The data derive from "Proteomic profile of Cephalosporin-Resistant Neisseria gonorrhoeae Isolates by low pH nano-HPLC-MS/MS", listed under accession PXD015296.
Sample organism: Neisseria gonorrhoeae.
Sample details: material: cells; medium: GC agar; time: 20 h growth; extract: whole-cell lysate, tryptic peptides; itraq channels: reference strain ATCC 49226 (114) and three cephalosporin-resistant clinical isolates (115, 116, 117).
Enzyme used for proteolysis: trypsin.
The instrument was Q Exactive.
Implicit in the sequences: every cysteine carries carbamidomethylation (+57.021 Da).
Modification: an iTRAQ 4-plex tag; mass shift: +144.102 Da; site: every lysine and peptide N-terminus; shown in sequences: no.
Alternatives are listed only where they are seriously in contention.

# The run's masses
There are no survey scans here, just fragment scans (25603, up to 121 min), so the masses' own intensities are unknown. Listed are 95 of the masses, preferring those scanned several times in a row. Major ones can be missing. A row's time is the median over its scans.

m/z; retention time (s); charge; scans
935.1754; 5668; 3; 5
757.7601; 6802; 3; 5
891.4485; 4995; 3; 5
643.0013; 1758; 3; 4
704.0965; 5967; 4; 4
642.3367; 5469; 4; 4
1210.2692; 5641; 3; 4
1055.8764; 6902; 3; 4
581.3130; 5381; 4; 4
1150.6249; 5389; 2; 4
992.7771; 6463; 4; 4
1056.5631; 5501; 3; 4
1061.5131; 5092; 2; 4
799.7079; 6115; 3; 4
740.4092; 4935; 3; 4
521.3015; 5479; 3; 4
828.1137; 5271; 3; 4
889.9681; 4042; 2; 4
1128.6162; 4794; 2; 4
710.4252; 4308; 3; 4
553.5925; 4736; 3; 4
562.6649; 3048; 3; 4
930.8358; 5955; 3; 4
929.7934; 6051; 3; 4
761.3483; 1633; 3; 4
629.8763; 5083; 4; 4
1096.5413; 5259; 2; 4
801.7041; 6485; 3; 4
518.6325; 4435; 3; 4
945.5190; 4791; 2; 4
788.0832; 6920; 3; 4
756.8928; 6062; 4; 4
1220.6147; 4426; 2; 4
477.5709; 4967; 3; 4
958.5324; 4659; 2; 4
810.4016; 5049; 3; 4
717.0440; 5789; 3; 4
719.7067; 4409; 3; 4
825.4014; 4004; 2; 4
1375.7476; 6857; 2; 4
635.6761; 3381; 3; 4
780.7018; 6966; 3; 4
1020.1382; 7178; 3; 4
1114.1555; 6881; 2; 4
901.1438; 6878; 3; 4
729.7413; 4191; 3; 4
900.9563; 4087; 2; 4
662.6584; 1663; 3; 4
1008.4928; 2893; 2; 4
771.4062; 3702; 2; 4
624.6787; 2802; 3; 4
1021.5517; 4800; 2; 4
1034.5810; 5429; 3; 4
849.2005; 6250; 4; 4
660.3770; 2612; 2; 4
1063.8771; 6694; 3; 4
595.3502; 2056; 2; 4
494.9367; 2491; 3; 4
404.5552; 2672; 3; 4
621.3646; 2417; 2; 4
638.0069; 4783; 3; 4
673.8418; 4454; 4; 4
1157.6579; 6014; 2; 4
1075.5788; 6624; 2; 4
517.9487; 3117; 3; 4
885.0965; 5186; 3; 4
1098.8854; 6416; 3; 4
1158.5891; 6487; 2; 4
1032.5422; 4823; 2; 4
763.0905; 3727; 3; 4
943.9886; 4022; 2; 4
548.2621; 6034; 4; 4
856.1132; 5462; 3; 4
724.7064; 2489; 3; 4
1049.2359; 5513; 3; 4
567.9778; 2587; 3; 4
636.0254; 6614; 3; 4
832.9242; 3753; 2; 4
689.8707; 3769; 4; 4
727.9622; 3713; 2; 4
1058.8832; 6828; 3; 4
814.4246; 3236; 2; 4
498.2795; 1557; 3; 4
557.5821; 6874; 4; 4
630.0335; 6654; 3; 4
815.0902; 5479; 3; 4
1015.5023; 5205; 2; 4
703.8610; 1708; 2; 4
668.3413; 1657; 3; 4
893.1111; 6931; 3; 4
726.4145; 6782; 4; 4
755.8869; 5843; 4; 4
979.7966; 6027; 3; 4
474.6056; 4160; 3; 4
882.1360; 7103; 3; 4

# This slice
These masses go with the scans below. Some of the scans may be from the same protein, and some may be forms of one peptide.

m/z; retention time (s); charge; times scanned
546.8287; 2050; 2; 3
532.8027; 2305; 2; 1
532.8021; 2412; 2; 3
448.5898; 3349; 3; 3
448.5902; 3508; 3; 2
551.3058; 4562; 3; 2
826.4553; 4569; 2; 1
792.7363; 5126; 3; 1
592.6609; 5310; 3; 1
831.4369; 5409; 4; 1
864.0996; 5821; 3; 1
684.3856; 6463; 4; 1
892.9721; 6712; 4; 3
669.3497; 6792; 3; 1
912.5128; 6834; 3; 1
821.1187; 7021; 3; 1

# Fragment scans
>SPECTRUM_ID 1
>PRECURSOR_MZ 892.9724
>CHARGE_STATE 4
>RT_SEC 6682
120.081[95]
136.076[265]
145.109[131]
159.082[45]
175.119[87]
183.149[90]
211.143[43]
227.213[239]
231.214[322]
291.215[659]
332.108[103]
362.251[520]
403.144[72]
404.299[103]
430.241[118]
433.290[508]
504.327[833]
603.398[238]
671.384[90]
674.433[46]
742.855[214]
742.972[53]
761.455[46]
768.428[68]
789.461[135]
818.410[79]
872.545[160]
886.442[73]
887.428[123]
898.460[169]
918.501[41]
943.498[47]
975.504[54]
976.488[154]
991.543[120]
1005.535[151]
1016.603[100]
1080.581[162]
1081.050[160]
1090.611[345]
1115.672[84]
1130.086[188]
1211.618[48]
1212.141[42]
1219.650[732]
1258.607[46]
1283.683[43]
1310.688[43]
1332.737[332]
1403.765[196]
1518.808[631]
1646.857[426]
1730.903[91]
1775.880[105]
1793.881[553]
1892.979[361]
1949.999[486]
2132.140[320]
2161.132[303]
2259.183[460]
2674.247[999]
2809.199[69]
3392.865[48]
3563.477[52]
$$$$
Identified fragments: y4 504.33; b10 1219.65; y1 291.22; b13 1518.81; b15 1793.88; y2 362.25; y3 433.29; b17 1950.00; b20 2259.18; b14 1646.86; b16 1892.98; b9 1090.61; b11 1332.74; immonium Y 136.08; y5 603.40; b12 1403.77; b20^2 1130.09; b19^2 1080.58; y9 1005.54; y7 789.46; intact tag 145.11; b8 991.54; b15-H2O 1775.88; SED internal 332.11; immonium F 120.08; PL-CO internal 183.15; ASED internal 403.14; b17^2 975.50; b21^2 1211.62; y6 674.43; y12 1310.69; PL internal 211.14; y8 918.50
Best match: RAVQGTSFVELADQM(ox)VGPLVYAASEDAVAAAK
Confidence in the match: near certain, 99%

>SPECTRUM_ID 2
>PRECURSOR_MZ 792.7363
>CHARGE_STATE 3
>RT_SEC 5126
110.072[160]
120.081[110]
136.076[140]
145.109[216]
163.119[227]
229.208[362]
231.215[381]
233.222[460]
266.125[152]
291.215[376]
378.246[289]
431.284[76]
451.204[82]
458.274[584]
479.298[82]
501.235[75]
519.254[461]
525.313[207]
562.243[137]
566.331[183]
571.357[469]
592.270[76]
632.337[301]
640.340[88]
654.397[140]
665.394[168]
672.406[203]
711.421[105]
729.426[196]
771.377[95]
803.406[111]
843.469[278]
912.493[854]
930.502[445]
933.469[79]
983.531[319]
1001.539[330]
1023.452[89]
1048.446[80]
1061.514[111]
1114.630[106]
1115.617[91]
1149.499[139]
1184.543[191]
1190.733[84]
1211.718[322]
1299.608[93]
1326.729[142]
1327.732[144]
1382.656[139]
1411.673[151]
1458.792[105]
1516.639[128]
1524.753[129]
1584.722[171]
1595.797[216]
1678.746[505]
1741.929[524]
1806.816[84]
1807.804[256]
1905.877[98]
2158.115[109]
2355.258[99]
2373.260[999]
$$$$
Identified fragments: b8-H2O 912.49; b3 458.27; b4 571.36; b8 930.50; b9 1001.54; b9-H2O 983.53; b7 843.47; intact tag 145.11; b5 672.41; b6 729.43; immonium H 110.07; b5-H2O 654.40; y10 1149.50; y4 562.24; immonium F 120.08; b10 1114.63; b6-H2O 711.42; GQHQ internal 451.20; y9 1048.45
Best match: LAEITGNSAIITSDVGQHQMF
Confidence in the match: near certain, 99%

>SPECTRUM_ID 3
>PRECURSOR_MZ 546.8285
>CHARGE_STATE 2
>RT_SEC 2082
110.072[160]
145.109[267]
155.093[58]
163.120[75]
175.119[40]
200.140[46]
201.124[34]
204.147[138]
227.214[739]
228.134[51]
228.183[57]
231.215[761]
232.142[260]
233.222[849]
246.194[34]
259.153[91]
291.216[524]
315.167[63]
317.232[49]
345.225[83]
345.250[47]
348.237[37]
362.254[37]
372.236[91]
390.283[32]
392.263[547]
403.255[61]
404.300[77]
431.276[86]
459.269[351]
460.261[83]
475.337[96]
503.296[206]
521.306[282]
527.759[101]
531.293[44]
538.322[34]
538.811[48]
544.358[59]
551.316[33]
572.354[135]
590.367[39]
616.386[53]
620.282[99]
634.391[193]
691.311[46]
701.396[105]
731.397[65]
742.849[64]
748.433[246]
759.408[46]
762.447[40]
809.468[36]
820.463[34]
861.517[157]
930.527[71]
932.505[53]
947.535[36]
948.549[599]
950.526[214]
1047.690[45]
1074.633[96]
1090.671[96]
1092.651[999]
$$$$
Identified fragments: parent 1092.65; y2 392.26; y1 291.22; b3 459.27; y3 521.31; intact tag 145.11; b1 232.14; y5 748.43; y3-H2O 503.30; y4 634.39; y6 861.52; a1 204.15; b4 572.35; b5 701.40; a3 431.28; b2 345.23; a4 544.36; y4-H2O 616.39; a2 317.23
Best match: SLNIETK
Confidence in the match: near certain, 99%
Apparently also in the isolation window: GMTADALK [z=2] - y2 404.30; y3 475.34; y4 590.37; b5 620.28; y6 762.45

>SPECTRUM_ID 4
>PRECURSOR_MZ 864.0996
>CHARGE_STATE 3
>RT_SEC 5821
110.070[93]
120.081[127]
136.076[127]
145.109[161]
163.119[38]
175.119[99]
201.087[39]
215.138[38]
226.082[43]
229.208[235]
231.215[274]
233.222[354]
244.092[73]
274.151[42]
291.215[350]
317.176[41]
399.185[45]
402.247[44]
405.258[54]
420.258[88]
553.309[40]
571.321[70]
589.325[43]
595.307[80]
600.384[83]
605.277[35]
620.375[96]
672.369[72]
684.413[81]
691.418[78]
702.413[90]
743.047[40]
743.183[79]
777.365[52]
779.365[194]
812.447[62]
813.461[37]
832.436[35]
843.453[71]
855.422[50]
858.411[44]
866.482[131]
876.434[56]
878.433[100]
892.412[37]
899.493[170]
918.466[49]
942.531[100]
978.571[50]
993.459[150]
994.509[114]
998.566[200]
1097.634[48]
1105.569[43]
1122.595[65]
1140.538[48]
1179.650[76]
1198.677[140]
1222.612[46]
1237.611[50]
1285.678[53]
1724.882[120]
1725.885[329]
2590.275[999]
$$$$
Identified fragments: none made
Best match: not identified

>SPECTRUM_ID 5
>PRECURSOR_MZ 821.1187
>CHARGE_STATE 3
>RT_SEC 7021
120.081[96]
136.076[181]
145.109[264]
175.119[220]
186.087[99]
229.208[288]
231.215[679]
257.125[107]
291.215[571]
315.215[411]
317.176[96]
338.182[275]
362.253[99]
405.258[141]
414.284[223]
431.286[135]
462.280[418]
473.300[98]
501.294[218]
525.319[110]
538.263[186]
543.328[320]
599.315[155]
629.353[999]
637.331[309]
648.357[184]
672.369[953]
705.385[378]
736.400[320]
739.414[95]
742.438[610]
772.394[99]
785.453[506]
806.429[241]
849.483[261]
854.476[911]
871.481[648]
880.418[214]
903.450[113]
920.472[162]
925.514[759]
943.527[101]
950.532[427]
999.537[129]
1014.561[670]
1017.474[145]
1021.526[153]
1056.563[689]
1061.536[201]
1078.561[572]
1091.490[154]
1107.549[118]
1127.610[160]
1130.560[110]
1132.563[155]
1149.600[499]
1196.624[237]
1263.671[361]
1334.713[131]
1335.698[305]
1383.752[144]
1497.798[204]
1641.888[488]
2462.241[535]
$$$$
Identified fragments: b5 672.37; b7-H2O 854.48; b8-H2O 925.51; b9 1014.56; b6 785.45; y8 950.53; b2 315.22; y11 1263.67; b4 543.33; y6 736.40; y5 637.33; y2 338.18; intact tag 145.11; y7 849.48; b3 414.28; y1 175.12; y4 538.26; immonium Y 136.08; b13 1383.75; y12 1334.71; b4-H2O 525.32; ANA internal 257.13; b8 943.53
Best match: VAVEEISAAIANAQTLVVAEYR
Confidence in the match: near certain, 99%
Apparently also in the isolation window: AVWQLEQGASVAGTNTGWGNK [z=3] - y1 291.22; y2 405.26; y3 462.28; b3 501.29; b4 629.35; y4 648.36; y5 705.39; b5 742.44; y6 806.43; b6 871.48; y7 920.47; b7 999.54; y8 1021.53; b8 1056.56

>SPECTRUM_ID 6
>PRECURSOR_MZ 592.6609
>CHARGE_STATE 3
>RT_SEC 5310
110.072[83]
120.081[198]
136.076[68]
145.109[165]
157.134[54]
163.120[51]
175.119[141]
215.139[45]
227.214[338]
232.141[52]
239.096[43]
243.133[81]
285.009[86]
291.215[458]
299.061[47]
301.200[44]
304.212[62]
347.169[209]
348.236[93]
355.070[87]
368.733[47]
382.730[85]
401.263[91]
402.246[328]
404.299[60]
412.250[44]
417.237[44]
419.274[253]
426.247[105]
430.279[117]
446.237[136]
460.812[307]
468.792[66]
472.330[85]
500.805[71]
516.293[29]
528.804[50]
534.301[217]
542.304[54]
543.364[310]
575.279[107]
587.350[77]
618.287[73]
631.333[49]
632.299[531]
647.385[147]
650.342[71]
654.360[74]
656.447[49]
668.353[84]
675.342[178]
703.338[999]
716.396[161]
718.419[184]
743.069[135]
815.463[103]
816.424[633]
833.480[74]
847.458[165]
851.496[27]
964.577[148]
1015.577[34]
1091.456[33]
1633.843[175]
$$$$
Identified fragments: b6 703.34; b7 816.42; b5 632.30; y1 291.22; y2-NH3 402.25; y2 419.27; y3 534.30; b2 347.17; y5 718.42; a6 675.34; intact tag 145.11; y6 847.46; y4 647.39; b3 446.24; b4 575.28; y2-H2O 401.26; LE internal 243.13; b1 232.14; y8-NH3^2 528.80; LE-CO internal 215.14; y3-H2O 516.29
Best match: SDVEGALLEALN(deam)QK
Confidence in the match: near certain, 99%

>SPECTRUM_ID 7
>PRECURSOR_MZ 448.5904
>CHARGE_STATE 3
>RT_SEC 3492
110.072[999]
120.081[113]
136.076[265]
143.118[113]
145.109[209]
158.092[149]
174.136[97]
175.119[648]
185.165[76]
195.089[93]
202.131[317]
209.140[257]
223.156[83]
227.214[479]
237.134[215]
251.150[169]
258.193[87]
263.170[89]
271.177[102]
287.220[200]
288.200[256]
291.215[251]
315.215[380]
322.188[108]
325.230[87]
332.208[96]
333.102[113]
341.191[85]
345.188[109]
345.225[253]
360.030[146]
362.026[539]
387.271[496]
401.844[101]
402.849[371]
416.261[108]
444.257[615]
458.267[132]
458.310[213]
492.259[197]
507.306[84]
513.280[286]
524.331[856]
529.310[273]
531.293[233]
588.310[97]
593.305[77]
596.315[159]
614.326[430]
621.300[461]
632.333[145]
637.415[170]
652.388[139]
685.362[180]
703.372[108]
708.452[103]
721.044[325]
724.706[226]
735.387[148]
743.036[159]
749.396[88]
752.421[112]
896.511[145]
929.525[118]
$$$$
Identified fragments: immonium H 110.07; y1 175.12; b4 529.31; immonium Y 136.08; y2 288.20; y3 345.23; y4 458.31; intact tag 145.11; y1-NH3 158.09; y6 652.39; y2-NH3 271.18; b6 749.40; b1 258.19
Best match: LAEAYGHIGIR
Confidence in the match: near certain, 99%
Apparently also in the isolation window: GIESTALHVLR [z=3] - b2 315.22; y3 387.27; b3 444.26; y4 524.33; b4 531.29; b5 632.33; y5 637.42; b6 703.37; y6 708.45

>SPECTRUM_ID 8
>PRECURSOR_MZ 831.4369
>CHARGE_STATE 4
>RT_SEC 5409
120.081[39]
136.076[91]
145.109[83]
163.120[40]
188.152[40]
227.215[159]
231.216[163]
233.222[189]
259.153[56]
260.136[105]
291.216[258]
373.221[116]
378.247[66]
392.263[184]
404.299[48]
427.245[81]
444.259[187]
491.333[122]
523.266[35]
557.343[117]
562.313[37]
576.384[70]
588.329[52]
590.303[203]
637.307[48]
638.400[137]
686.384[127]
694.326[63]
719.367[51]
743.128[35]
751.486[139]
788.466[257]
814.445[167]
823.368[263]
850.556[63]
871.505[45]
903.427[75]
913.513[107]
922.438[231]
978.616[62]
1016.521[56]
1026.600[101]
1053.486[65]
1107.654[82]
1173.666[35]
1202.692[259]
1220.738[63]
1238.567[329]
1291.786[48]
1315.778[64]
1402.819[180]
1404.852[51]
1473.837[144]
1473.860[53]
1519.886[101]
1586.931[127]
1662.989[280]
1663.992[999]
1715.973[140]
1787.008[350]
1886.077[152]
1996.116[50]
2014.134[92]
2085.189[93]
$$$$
Identified fragments: y15 1787.01; b11 1238.57; b7 823.37; y9 1202.69; y1 291.22; b8 922.44; y11 1402.82; y16 1886.08; y12 1473.84; y14 1715.97; y13 1586.93; y3 491.33; y18 2085.19; y17 2014.13; immonium Y 136.08; intact tag 145.11; y2 378.25; b9 1053.49; y10 1315.78; b6 694.33; y17-H2O 1996.12; b5 637.31; a1 188.15; b4 523.27
Best match: AGSYNGEVMNAAQVAELASIPSREELLSK
Confidence in the match: near certain, 99%

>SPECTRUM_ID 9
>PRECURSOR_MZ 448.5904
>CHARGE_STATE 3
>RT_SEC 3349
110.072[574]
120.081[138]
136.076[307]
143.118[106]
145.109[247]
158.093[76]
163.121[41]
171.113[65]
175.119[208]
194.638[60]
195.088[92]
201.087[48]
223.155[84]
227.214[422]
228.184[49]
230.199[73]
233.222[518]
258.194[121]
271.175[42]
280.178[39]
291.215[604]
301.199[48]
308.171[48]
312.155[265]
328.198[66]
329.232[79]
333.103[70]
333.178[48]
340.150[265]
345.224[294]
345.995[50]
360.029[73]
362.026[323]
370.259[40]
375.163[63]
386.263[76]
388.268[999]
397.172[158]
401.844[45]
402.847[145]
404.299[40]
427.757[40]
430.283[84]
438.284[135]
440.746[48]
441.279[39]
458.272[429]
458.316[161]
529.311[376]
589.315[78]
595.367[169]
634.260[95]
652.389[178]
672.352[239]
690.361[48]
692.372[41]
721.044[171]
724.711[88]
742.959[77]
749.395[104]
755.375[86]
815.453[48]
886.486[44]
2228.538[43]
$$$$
Same precursor as scan 7, but 2 min earlier. The peaks in common include scan 7's b1, b4, b6, y1, y3 and y6.
Identified fragments: immonium H 110.07; b3 458.27; b4 529.31; immonium Y 136.08; y3 345.22; intact tag 145.11; y1 175.12; y6 652.39; y5 595.37; b1 258.19; b6 749.40; a3 430.28; b2 329.23; y1-NH3 158.09; a1 230.20; y3-NH3 328.20; GHI internal 308.17; y7 815.45; y8 886.49; y2-NH3 271.18; b5 692.37; y4-NH3 441.28
Best match: LAEAYGHIGIR
Confidence in the match: near certain, 99%

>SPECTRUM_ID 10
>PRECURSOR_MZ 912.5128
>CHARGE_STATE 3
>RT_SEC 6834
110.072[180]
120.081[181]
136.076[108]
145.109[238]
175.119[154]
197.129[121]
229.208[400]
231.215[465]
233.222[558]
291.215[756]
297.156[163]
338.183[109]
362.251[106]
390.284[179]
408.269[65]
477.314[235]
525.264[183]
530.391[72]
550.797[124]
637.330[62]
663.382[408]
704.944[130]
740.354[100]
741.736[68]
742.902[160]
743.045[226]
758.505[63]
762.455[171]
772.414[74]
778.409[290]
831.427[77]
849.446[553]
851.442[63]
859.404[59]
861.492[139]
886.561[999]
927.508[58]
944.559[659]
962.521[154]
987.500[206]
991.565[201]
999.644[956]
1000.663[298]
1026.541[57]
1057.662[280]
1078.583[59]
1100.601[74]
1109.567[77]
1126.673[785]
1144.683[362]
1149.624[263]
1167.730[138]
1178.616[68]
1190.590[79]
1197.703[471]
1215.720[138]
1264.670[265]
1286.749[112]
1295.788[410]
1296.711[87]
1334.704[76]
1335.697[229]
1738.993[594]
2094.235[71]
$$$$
Identified fragments: b8-H2O 1126.67; b6 944.56; b9-H2O 1197.70; b8 1144.68; b7 1057.66; y11 1264.67; y10 1149.62; intact tag 145.11; y12 1335.70; b17-NH3^2 991.57; y1 175.12; b9 1215.72; b10 1286.75; y2 338.18; immonium Y 136.08; b5^2 408.27; y5 637.33; y9 1078.58
Best match: KVAVEEISAAIAN(deam)AQTLVVAEYR with an M+1 precursor
Confidence in the match: very likely, 90%

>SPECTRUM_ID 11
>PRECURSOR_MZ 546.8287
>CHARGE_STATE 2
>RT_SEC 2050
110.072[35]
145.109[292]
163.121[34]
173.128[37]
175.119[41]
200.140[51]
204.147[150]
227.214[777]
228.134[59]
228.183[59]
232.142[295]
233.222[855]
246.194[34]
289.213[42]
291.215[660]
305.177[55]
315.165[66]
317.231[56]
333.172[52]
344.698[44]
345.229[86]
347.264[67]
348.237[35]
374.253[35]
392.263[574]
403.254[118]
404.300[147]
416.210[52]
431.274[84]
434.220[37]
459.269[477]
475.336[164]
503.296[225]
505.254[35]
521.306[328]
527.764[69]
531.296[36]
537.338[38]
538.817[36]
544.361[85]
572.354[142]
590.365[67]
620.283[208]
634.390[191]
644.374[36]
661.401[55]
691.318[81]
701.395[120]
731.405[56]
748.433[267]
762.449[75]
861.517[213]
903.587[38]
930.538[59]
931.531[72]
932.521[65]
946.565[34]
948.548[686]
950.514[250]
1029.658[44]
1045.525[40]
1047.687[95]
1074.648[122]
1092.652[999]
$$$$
The same precursor as scan 3. Shared peaks include scan 3's b4, b5, y1, y2, y3, y4, y5 and y6.
Identified fragments: parent 1092.65; y1 291.22; y2 392.26; b3 459.27; y3 521.31; b1 232.14; intact tag 145.11; y5 748.43; y3-H2O 503.30; y6 861.52; y4 634.39; a1 204.15; b4 572.35; b5 701.40; b2 345.23; a4 544.36; a3 431.27; a2 317.23; y5-NH3 731.41; y2-H2O 374.25
Best match: SLNIETK
Confidence in the match: near certain, 99%
Apparently also in the isolation window: GMTADALK [z=2] - b2 333.17; y2 404.30; b3 434.22; y3 475.34; b4 505.25; y4 590.37; b5 620.28; y5 661.40; b6 691.32; y6 762.45

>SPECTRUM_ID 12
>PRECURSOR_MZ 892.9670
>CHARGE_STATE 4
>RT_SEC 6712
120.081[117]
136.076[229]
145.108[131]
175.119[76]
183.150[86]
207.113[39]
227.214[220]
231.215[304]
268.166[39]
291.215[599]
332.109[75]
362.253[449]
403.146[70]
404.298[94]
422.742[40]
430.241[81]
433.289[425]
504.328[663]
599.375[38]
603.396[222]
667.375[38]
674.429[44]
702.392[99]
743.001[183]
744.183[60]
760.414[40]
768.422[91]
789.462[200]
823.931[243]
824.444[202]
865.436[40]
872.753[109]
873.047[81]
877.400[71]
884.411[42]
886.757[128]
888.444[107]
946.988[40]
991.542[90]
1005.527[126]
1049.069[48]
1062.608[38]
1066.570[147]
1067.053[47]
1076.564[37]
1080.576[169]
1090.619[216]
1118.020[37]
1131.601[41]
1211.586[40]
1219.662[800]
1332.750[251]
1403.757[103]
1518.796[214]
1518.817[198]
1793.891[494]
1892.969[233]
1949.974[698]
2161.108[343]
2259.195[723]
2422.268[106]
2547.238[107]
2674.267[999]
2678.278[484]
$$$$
The same precursor as scan 1. The peaks in common include that scan's y1, y2, y3, y4, y5, y6, y7 and y9.
Identified fragments: b10 1219.66; b20 2259.20; b17 1949.97; y4 504.33; y1 291.22; b15 1793.89; y2 362.25; y3 433.29; b11 1332.75; b14^2 823.93; b16 1892.97; immonium Y 136.08; y5 603.40; b9 1090.62; b13 1518.80; y7 789.46; b19^2 1080.58; intact tag 145.11; y9 1005.53; immonium F 120.08; b15-H2O^2 888.44; b21 2422.27; b12 1403.76; b12^2 702.39; b8 991.54; SED internal 332.11; ASED internal 403.15; y6 674.43; b7^2 422.74; b16^2 946.99; GPL internal 268.17; b4 599.38; y10 1076.56
Best match: RAVQGTSFVELADQM(ox)VGPLVYAASEDAVAAAK
Confidence in the match: near certain, 99%

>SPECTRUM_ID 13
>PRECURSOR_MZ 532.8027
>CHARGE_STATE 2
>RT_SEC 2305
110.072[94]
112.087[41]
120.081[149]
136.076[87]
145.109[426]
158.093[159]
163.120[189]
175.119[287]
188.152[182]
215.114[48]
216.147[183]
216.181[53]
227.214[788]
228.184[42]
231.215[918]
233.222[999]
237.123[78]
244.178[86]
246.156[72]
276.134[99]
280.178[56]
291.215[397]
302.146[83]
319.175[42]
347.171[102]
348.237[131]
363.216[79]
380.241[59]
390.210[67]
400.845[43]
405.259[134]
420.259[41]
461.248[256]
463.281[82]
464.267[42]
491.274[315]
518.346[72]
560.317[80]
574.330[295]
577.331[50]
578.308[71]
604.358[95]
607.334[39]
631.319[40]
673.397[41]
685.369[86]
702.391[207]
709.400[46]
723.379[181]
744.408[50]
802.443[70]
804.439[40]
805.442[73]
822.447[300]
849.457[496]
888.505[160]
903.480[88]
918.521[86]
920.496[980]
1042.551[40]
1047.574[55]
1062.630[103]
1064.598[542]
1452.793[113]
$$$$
Identified fragments: parent 1064.60; y8 849.46; intact tag 145.11; b3 491.27; y6 574.33; y1 175.12; y5 461.25; y7 702.39; b1 216.15; a1 188.15; y1-NH3 158.09; immonium F 120.08; b4 604.36; y7-NH3 685.37; y3-NH3 302.15; a3 463.28; b2 363.22; y4 390.21; y2-NH3 215.11; y3 319.18; immonium R-NH3 112.09
Best match: AFQIAASGR
Confidence in the match: near certain, 99%

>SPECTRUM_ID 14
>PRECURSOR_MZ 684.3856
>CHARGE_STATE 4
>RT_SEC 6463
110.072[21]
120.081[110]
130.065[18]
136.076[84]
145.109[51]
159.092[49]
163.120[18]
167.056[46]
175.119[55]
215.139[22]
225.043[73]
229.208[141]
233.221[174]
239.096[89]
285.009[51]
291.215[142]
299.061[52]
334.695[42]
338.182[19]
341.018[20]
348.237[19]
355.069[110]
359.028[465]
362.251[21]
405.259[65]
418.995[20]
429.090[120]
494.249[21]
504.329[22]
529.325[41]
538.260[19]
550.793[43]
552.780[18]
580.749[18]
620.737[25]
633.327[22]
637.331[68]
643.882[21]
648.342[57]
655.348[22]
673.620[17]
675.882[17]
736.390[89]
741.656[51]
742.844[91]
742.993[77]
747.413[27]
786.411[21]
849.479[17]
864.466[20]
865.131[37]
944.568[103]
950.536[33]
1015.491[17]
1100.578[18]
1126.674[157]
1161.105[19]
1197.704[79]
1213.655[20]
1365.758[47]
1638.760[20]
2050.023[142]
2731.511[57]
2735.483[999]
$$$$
Compared with scan 5, the neutral mass is about 273.18 Da heavier. The peaks in common include scan 5's y1, y2, y4, y5, y6, y7 and y8.
Identified fragments: b8-H2O 1126.67; b6 944.57; y6 736.39; immonium Y 136.08; b9-H2O 1197.70; y5 637.33; y1 175.12; intact tag 145.11; b7^2 529.33; y8 950.54; b10^2 643.88; y2 338.18; y4 538.26; y7 849.48
Best match: KVAVEEISAAIAN(deam)AQTLVVAEYR
Confidence in the match: likely, 65%
Alternatives: KVAVEEISAAIANAQ(deam)TLVVAEYR [long shot, 15%]; KVAVEEISAAIANAQTLVVAEYR with an M+1 precursor [long shot, 5%]
A deamidated peptide is hard to tell from a heavier isotope of the unmodified one.

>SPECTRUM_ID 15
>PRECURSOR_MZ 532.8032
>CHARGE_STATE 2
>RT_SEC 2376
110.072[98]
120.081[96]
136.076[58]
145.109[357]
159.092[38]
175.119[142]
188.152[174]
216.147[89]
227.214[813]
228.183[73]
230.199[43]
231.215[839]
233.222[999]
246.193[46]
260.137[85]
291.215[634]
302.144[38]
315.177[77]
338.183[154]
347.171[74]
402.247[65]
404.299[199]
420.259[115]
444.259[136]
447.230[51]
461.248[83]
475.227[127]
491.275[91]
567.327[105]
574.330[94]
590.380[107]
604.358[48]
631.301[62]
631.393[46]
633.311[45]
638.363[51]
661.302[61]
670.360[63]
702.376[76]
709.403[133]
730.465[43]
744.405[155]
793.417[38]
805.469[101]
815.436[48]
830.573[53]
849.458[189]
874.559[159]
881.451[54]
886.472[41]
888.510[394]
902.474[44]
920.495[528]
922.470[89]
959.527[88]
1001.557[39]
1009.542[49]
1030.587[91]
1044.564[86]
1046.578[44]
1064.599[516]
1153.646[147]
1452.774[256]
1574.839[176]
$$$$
Same precursor as scan 13. The peaks in common include scan 13's b1, b3, b4, y1, y5, y6 and y8.
Identified fragments: parent 1064.60; intact tag 145.11; y8 849.46; a1 188.15; y1 175.12; immonium F 120.08; y6 574.33; b3 491.28; b1 216.15; y5 461.25; b4 604.36; y3-NH3 302.14
Best match: AFQIAASGR
Confidence in the match: likely, 70%

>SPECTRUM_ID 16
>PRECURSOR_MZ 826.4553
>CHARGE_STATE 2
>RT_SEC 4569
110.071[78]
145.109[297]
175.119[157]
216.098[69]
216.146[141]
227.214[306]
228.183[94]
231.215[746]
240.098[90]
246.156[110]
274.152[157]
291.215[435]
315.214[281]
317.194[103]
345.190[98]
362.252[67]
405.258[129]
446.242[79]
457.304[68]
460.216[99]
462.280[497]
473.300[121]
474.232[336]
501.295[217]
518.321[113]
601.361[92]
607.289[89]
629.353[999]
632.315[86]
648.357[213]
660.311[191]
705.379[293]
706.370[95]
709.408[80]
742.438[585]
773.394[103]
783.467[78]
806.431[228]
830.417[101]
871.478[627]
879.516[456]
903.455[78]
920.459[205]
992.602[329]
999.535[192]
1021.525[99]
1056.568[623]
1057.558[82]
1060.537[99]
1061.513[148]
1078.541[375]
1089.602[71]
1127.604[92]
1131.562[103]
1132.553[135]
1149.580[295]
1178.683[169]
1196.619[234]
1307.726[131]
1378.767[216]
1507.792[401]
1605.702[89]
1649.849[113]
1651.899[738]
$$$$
Identified fragments: parent 1651.90; y8 879.52; b3 474.23; y9 992.60; intact tag 145.11; y12 1378.77; b4 660.31; y10 1178.68; b1 274.15; y1 175.12; y11 1307.73; a1 246.16; b5 773.39; a2 317.19; b6 830.42; b2 345.19; a4 632.32; y6 709.41; a3 446.24; immonium H 110.07
Best match: EAEWLGLNVIAHR
Confidence in the match: near certain, 99%

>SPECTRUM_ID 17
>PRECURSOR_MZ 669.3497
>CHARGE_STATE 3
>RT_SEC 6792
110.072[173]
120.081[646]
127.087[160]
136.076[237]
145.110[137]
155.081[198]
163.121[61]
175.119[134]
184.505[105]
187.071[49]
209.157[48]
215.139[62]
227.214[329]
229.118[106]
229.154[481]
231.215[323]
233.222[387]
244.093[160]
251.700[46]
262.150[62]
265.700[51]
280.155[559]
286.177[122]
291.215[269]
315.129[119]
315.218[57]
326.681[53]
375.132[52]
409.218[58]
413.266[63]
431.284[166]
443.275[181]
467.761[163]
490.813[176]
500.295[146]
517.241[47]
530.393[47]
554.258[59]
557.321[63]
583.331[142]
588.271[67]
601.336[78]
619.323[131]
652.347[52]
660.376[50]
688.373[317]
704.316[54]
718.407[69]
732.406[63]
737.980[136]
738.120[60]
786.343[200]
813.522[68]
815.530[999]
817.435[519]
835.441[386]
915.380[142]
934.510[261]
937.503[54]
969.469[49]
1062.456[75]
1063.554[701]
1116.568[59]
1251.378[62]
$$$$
Identified fragments: b9 1063.55; immonium F 120.08; b7-H2O 817.44; y2 229.15; b7 835.44; b6 688.37; b8 934.51; b3 443.28; b4 500.30; b5-H2O 583.33; intact tag 145.11; y3 286.18; ADQ internal 315.13; b5 601.34; b2 315.22; DQM internal 375.13; a6 660.38
Best match: AVQGTSFVELADQMVGPL
Confidence in the match: near certain, 99%

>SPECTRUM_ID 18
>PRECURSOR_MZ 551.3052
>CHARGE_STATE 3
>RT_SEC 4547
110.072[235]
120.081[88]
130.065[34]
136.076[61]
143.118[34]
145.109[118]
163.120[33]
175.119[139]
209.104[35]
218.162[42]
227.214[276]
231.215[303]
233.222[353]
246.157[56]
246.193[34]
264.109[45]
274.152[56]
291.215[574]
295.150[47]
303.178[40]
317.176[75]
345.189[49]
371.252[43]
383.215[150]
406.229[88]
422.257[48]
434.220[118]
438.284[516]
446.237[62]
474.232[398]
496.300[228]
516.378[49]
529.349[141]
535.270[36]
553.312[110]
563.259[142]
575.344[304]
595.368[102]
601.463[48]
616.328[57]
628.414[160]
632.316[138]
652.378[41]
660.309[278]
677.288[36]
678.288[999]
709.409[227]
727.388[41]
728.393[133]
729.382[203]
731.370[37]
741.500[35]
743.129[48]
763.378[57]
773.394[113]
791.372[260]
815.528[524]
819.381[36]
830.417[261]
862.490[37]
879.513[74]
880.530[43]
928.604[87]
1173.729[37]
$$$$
The same neutral mass as scan 16, at another charge and at about the same time. The peaks in common include that scan's b2, b3, b4, b5, b6, y1, y6 and y8.
Identified fragments: b3 474.23; b4 660.31; b6 830.42; immonium H 110.07; y4 496.30; y6 709.41; y3 383.22; y1 175.12; a4 632.32; intact tag 145.11; b5 773.39; y5 595.37; y8 879.51; a3 446.24; a1 246.16; b1 274.15; b2 345.19; y2-NH3 295.15; y8-NH3 862.49
Best match: EAEWLGLNVIAHR
Confidence in the match: near certain, 99%

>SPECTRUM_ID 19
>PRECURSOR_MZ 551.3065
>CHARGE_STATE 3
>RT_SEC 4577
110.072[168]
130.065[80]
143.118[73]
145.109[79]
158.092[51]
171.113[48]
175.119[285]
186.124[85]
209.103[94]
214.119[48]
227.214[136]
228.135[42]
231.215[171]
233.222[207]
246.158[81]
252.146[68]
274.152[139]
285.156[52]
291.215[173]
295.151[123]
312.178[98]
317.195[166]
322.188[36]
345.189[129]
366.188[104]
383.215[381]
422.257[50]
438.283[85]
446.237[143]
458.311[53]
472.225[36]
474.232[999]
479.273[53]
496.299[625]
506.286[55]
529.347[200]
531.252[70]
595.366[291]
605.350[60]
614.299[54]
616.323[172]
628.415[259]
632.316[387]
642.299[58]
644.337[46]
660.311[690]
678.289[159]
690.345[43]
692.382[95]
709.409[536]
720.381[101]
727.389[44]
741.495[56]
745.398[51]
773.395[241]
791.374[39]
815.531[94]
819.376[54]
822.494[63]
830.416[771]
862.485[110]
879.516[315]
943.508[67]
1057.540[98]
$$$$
Same neutral mass as scan 16, at another charge and at about the same time. Recurring here: scan 16's b2, b3, b4, b5, b6, y1, y6 and y8.
Identified fragments: b3 474.23; b6 830.42; b4 660.31; y4 496.30; y6 709.41; a4 632.32; y3 383.22; y8 879.52; y5 595.37; y1 175.12; b5 773.40; immonium H 110.07; a2 317.20; a3 446.24; b1 274.15; b2 345.19; y2-NH3 295.15; y8-NH3 862.49; y3-NH3 366.19; b8 1057.54; y2 312.18; y6-NH3 692.38; AH internal 209.10; NV-CO internal 186.12; a1 246.16; intact tag 145.11; LG-CO internal 143.12; b7 943.51; y7 822.49; b4-H2O 642.30; y4-NH3 479.27; GLN internal 285.16; a5 745.40; y1-NH3 158.09; NV internal 214.12; LG internal 171.11; LN internal 228.14; IAH internal 322.19
Best match: EAEWLGLNVIAHR
Confidence in the match: near certain, 99%
Apparently also in the isolation window: ITVAVIAAAE [z=2] - b3 458.31; b4 529.35; b5 628.42; b6 741.50

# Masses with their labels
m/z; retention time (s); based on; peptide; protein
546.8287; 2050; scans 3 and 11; SLNIETK; rplJ
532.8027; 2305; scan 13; AFQIAASGR; ilvI
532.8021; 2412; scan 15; AFQIAASGR (uncertain); ilvI, if the peptide is right
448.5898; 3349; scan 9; LAEAYGHIGIR; ilvI
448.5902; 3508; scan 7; LAEAYGHIGIR; ilvI
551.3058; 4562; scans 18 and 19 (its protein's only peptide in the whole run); EAEWLGLNVIAHR; UPF0225 protein E8M63_03665 (A0AAX2TRJ9) (rests on one peptide)
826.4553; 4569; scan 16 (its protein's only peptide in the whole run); EAEWLGLNVIAHR; UPF0225 protein E8M63_03665 (A0AAX2TRJ9) (rests on one peptide)
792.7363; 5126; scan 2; LAEITGNSAIITSDVGQHQMF; ilvI
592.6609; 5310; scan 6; SDVEGALLEALN(deam)QK; ilvI
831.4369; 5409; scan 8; AGSYNGEVMNAAQVAELASIPSREELLSK; rplJ
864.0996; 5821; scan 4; unknown; -
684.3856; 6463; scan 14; KVAVEEISAAIAN(deam)AQTLVVAEYR (uncertain); rplJ
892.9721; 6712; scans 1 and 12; RAVQGTSFVELADQM(ox)VGPLVYAASEDAVAAAK; rplJ
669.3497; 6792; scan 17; AVQGTSFVELADQMVGPL; rplJ
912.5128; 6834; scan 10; KVAVEEISAAIAN(deam)AQTLVVAEYR with an M+1 precursor; rplJ
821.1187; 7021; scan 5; VAVEEISAAIANAQTLVVAEYR; rplJ

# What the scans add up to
- Scans 1, 3, 5, 8, 10, 11, 12, 14 and 17: 6 peptides of Large ribosomal subunit protein uL10 (rplJ, Q5F5R3). These scans cover residues 2-31, 62-93 and 109-137 of its 166 residues.
- Scans 2, 6, 7, 9 and 13: 4 peptides of Acetolactate synthase (ilvI, A0AB74EPR6). These scans cover residues 144-152, 380-400, 506-516 and 521-534 of its 575 residues. Scan 15 may belong here too.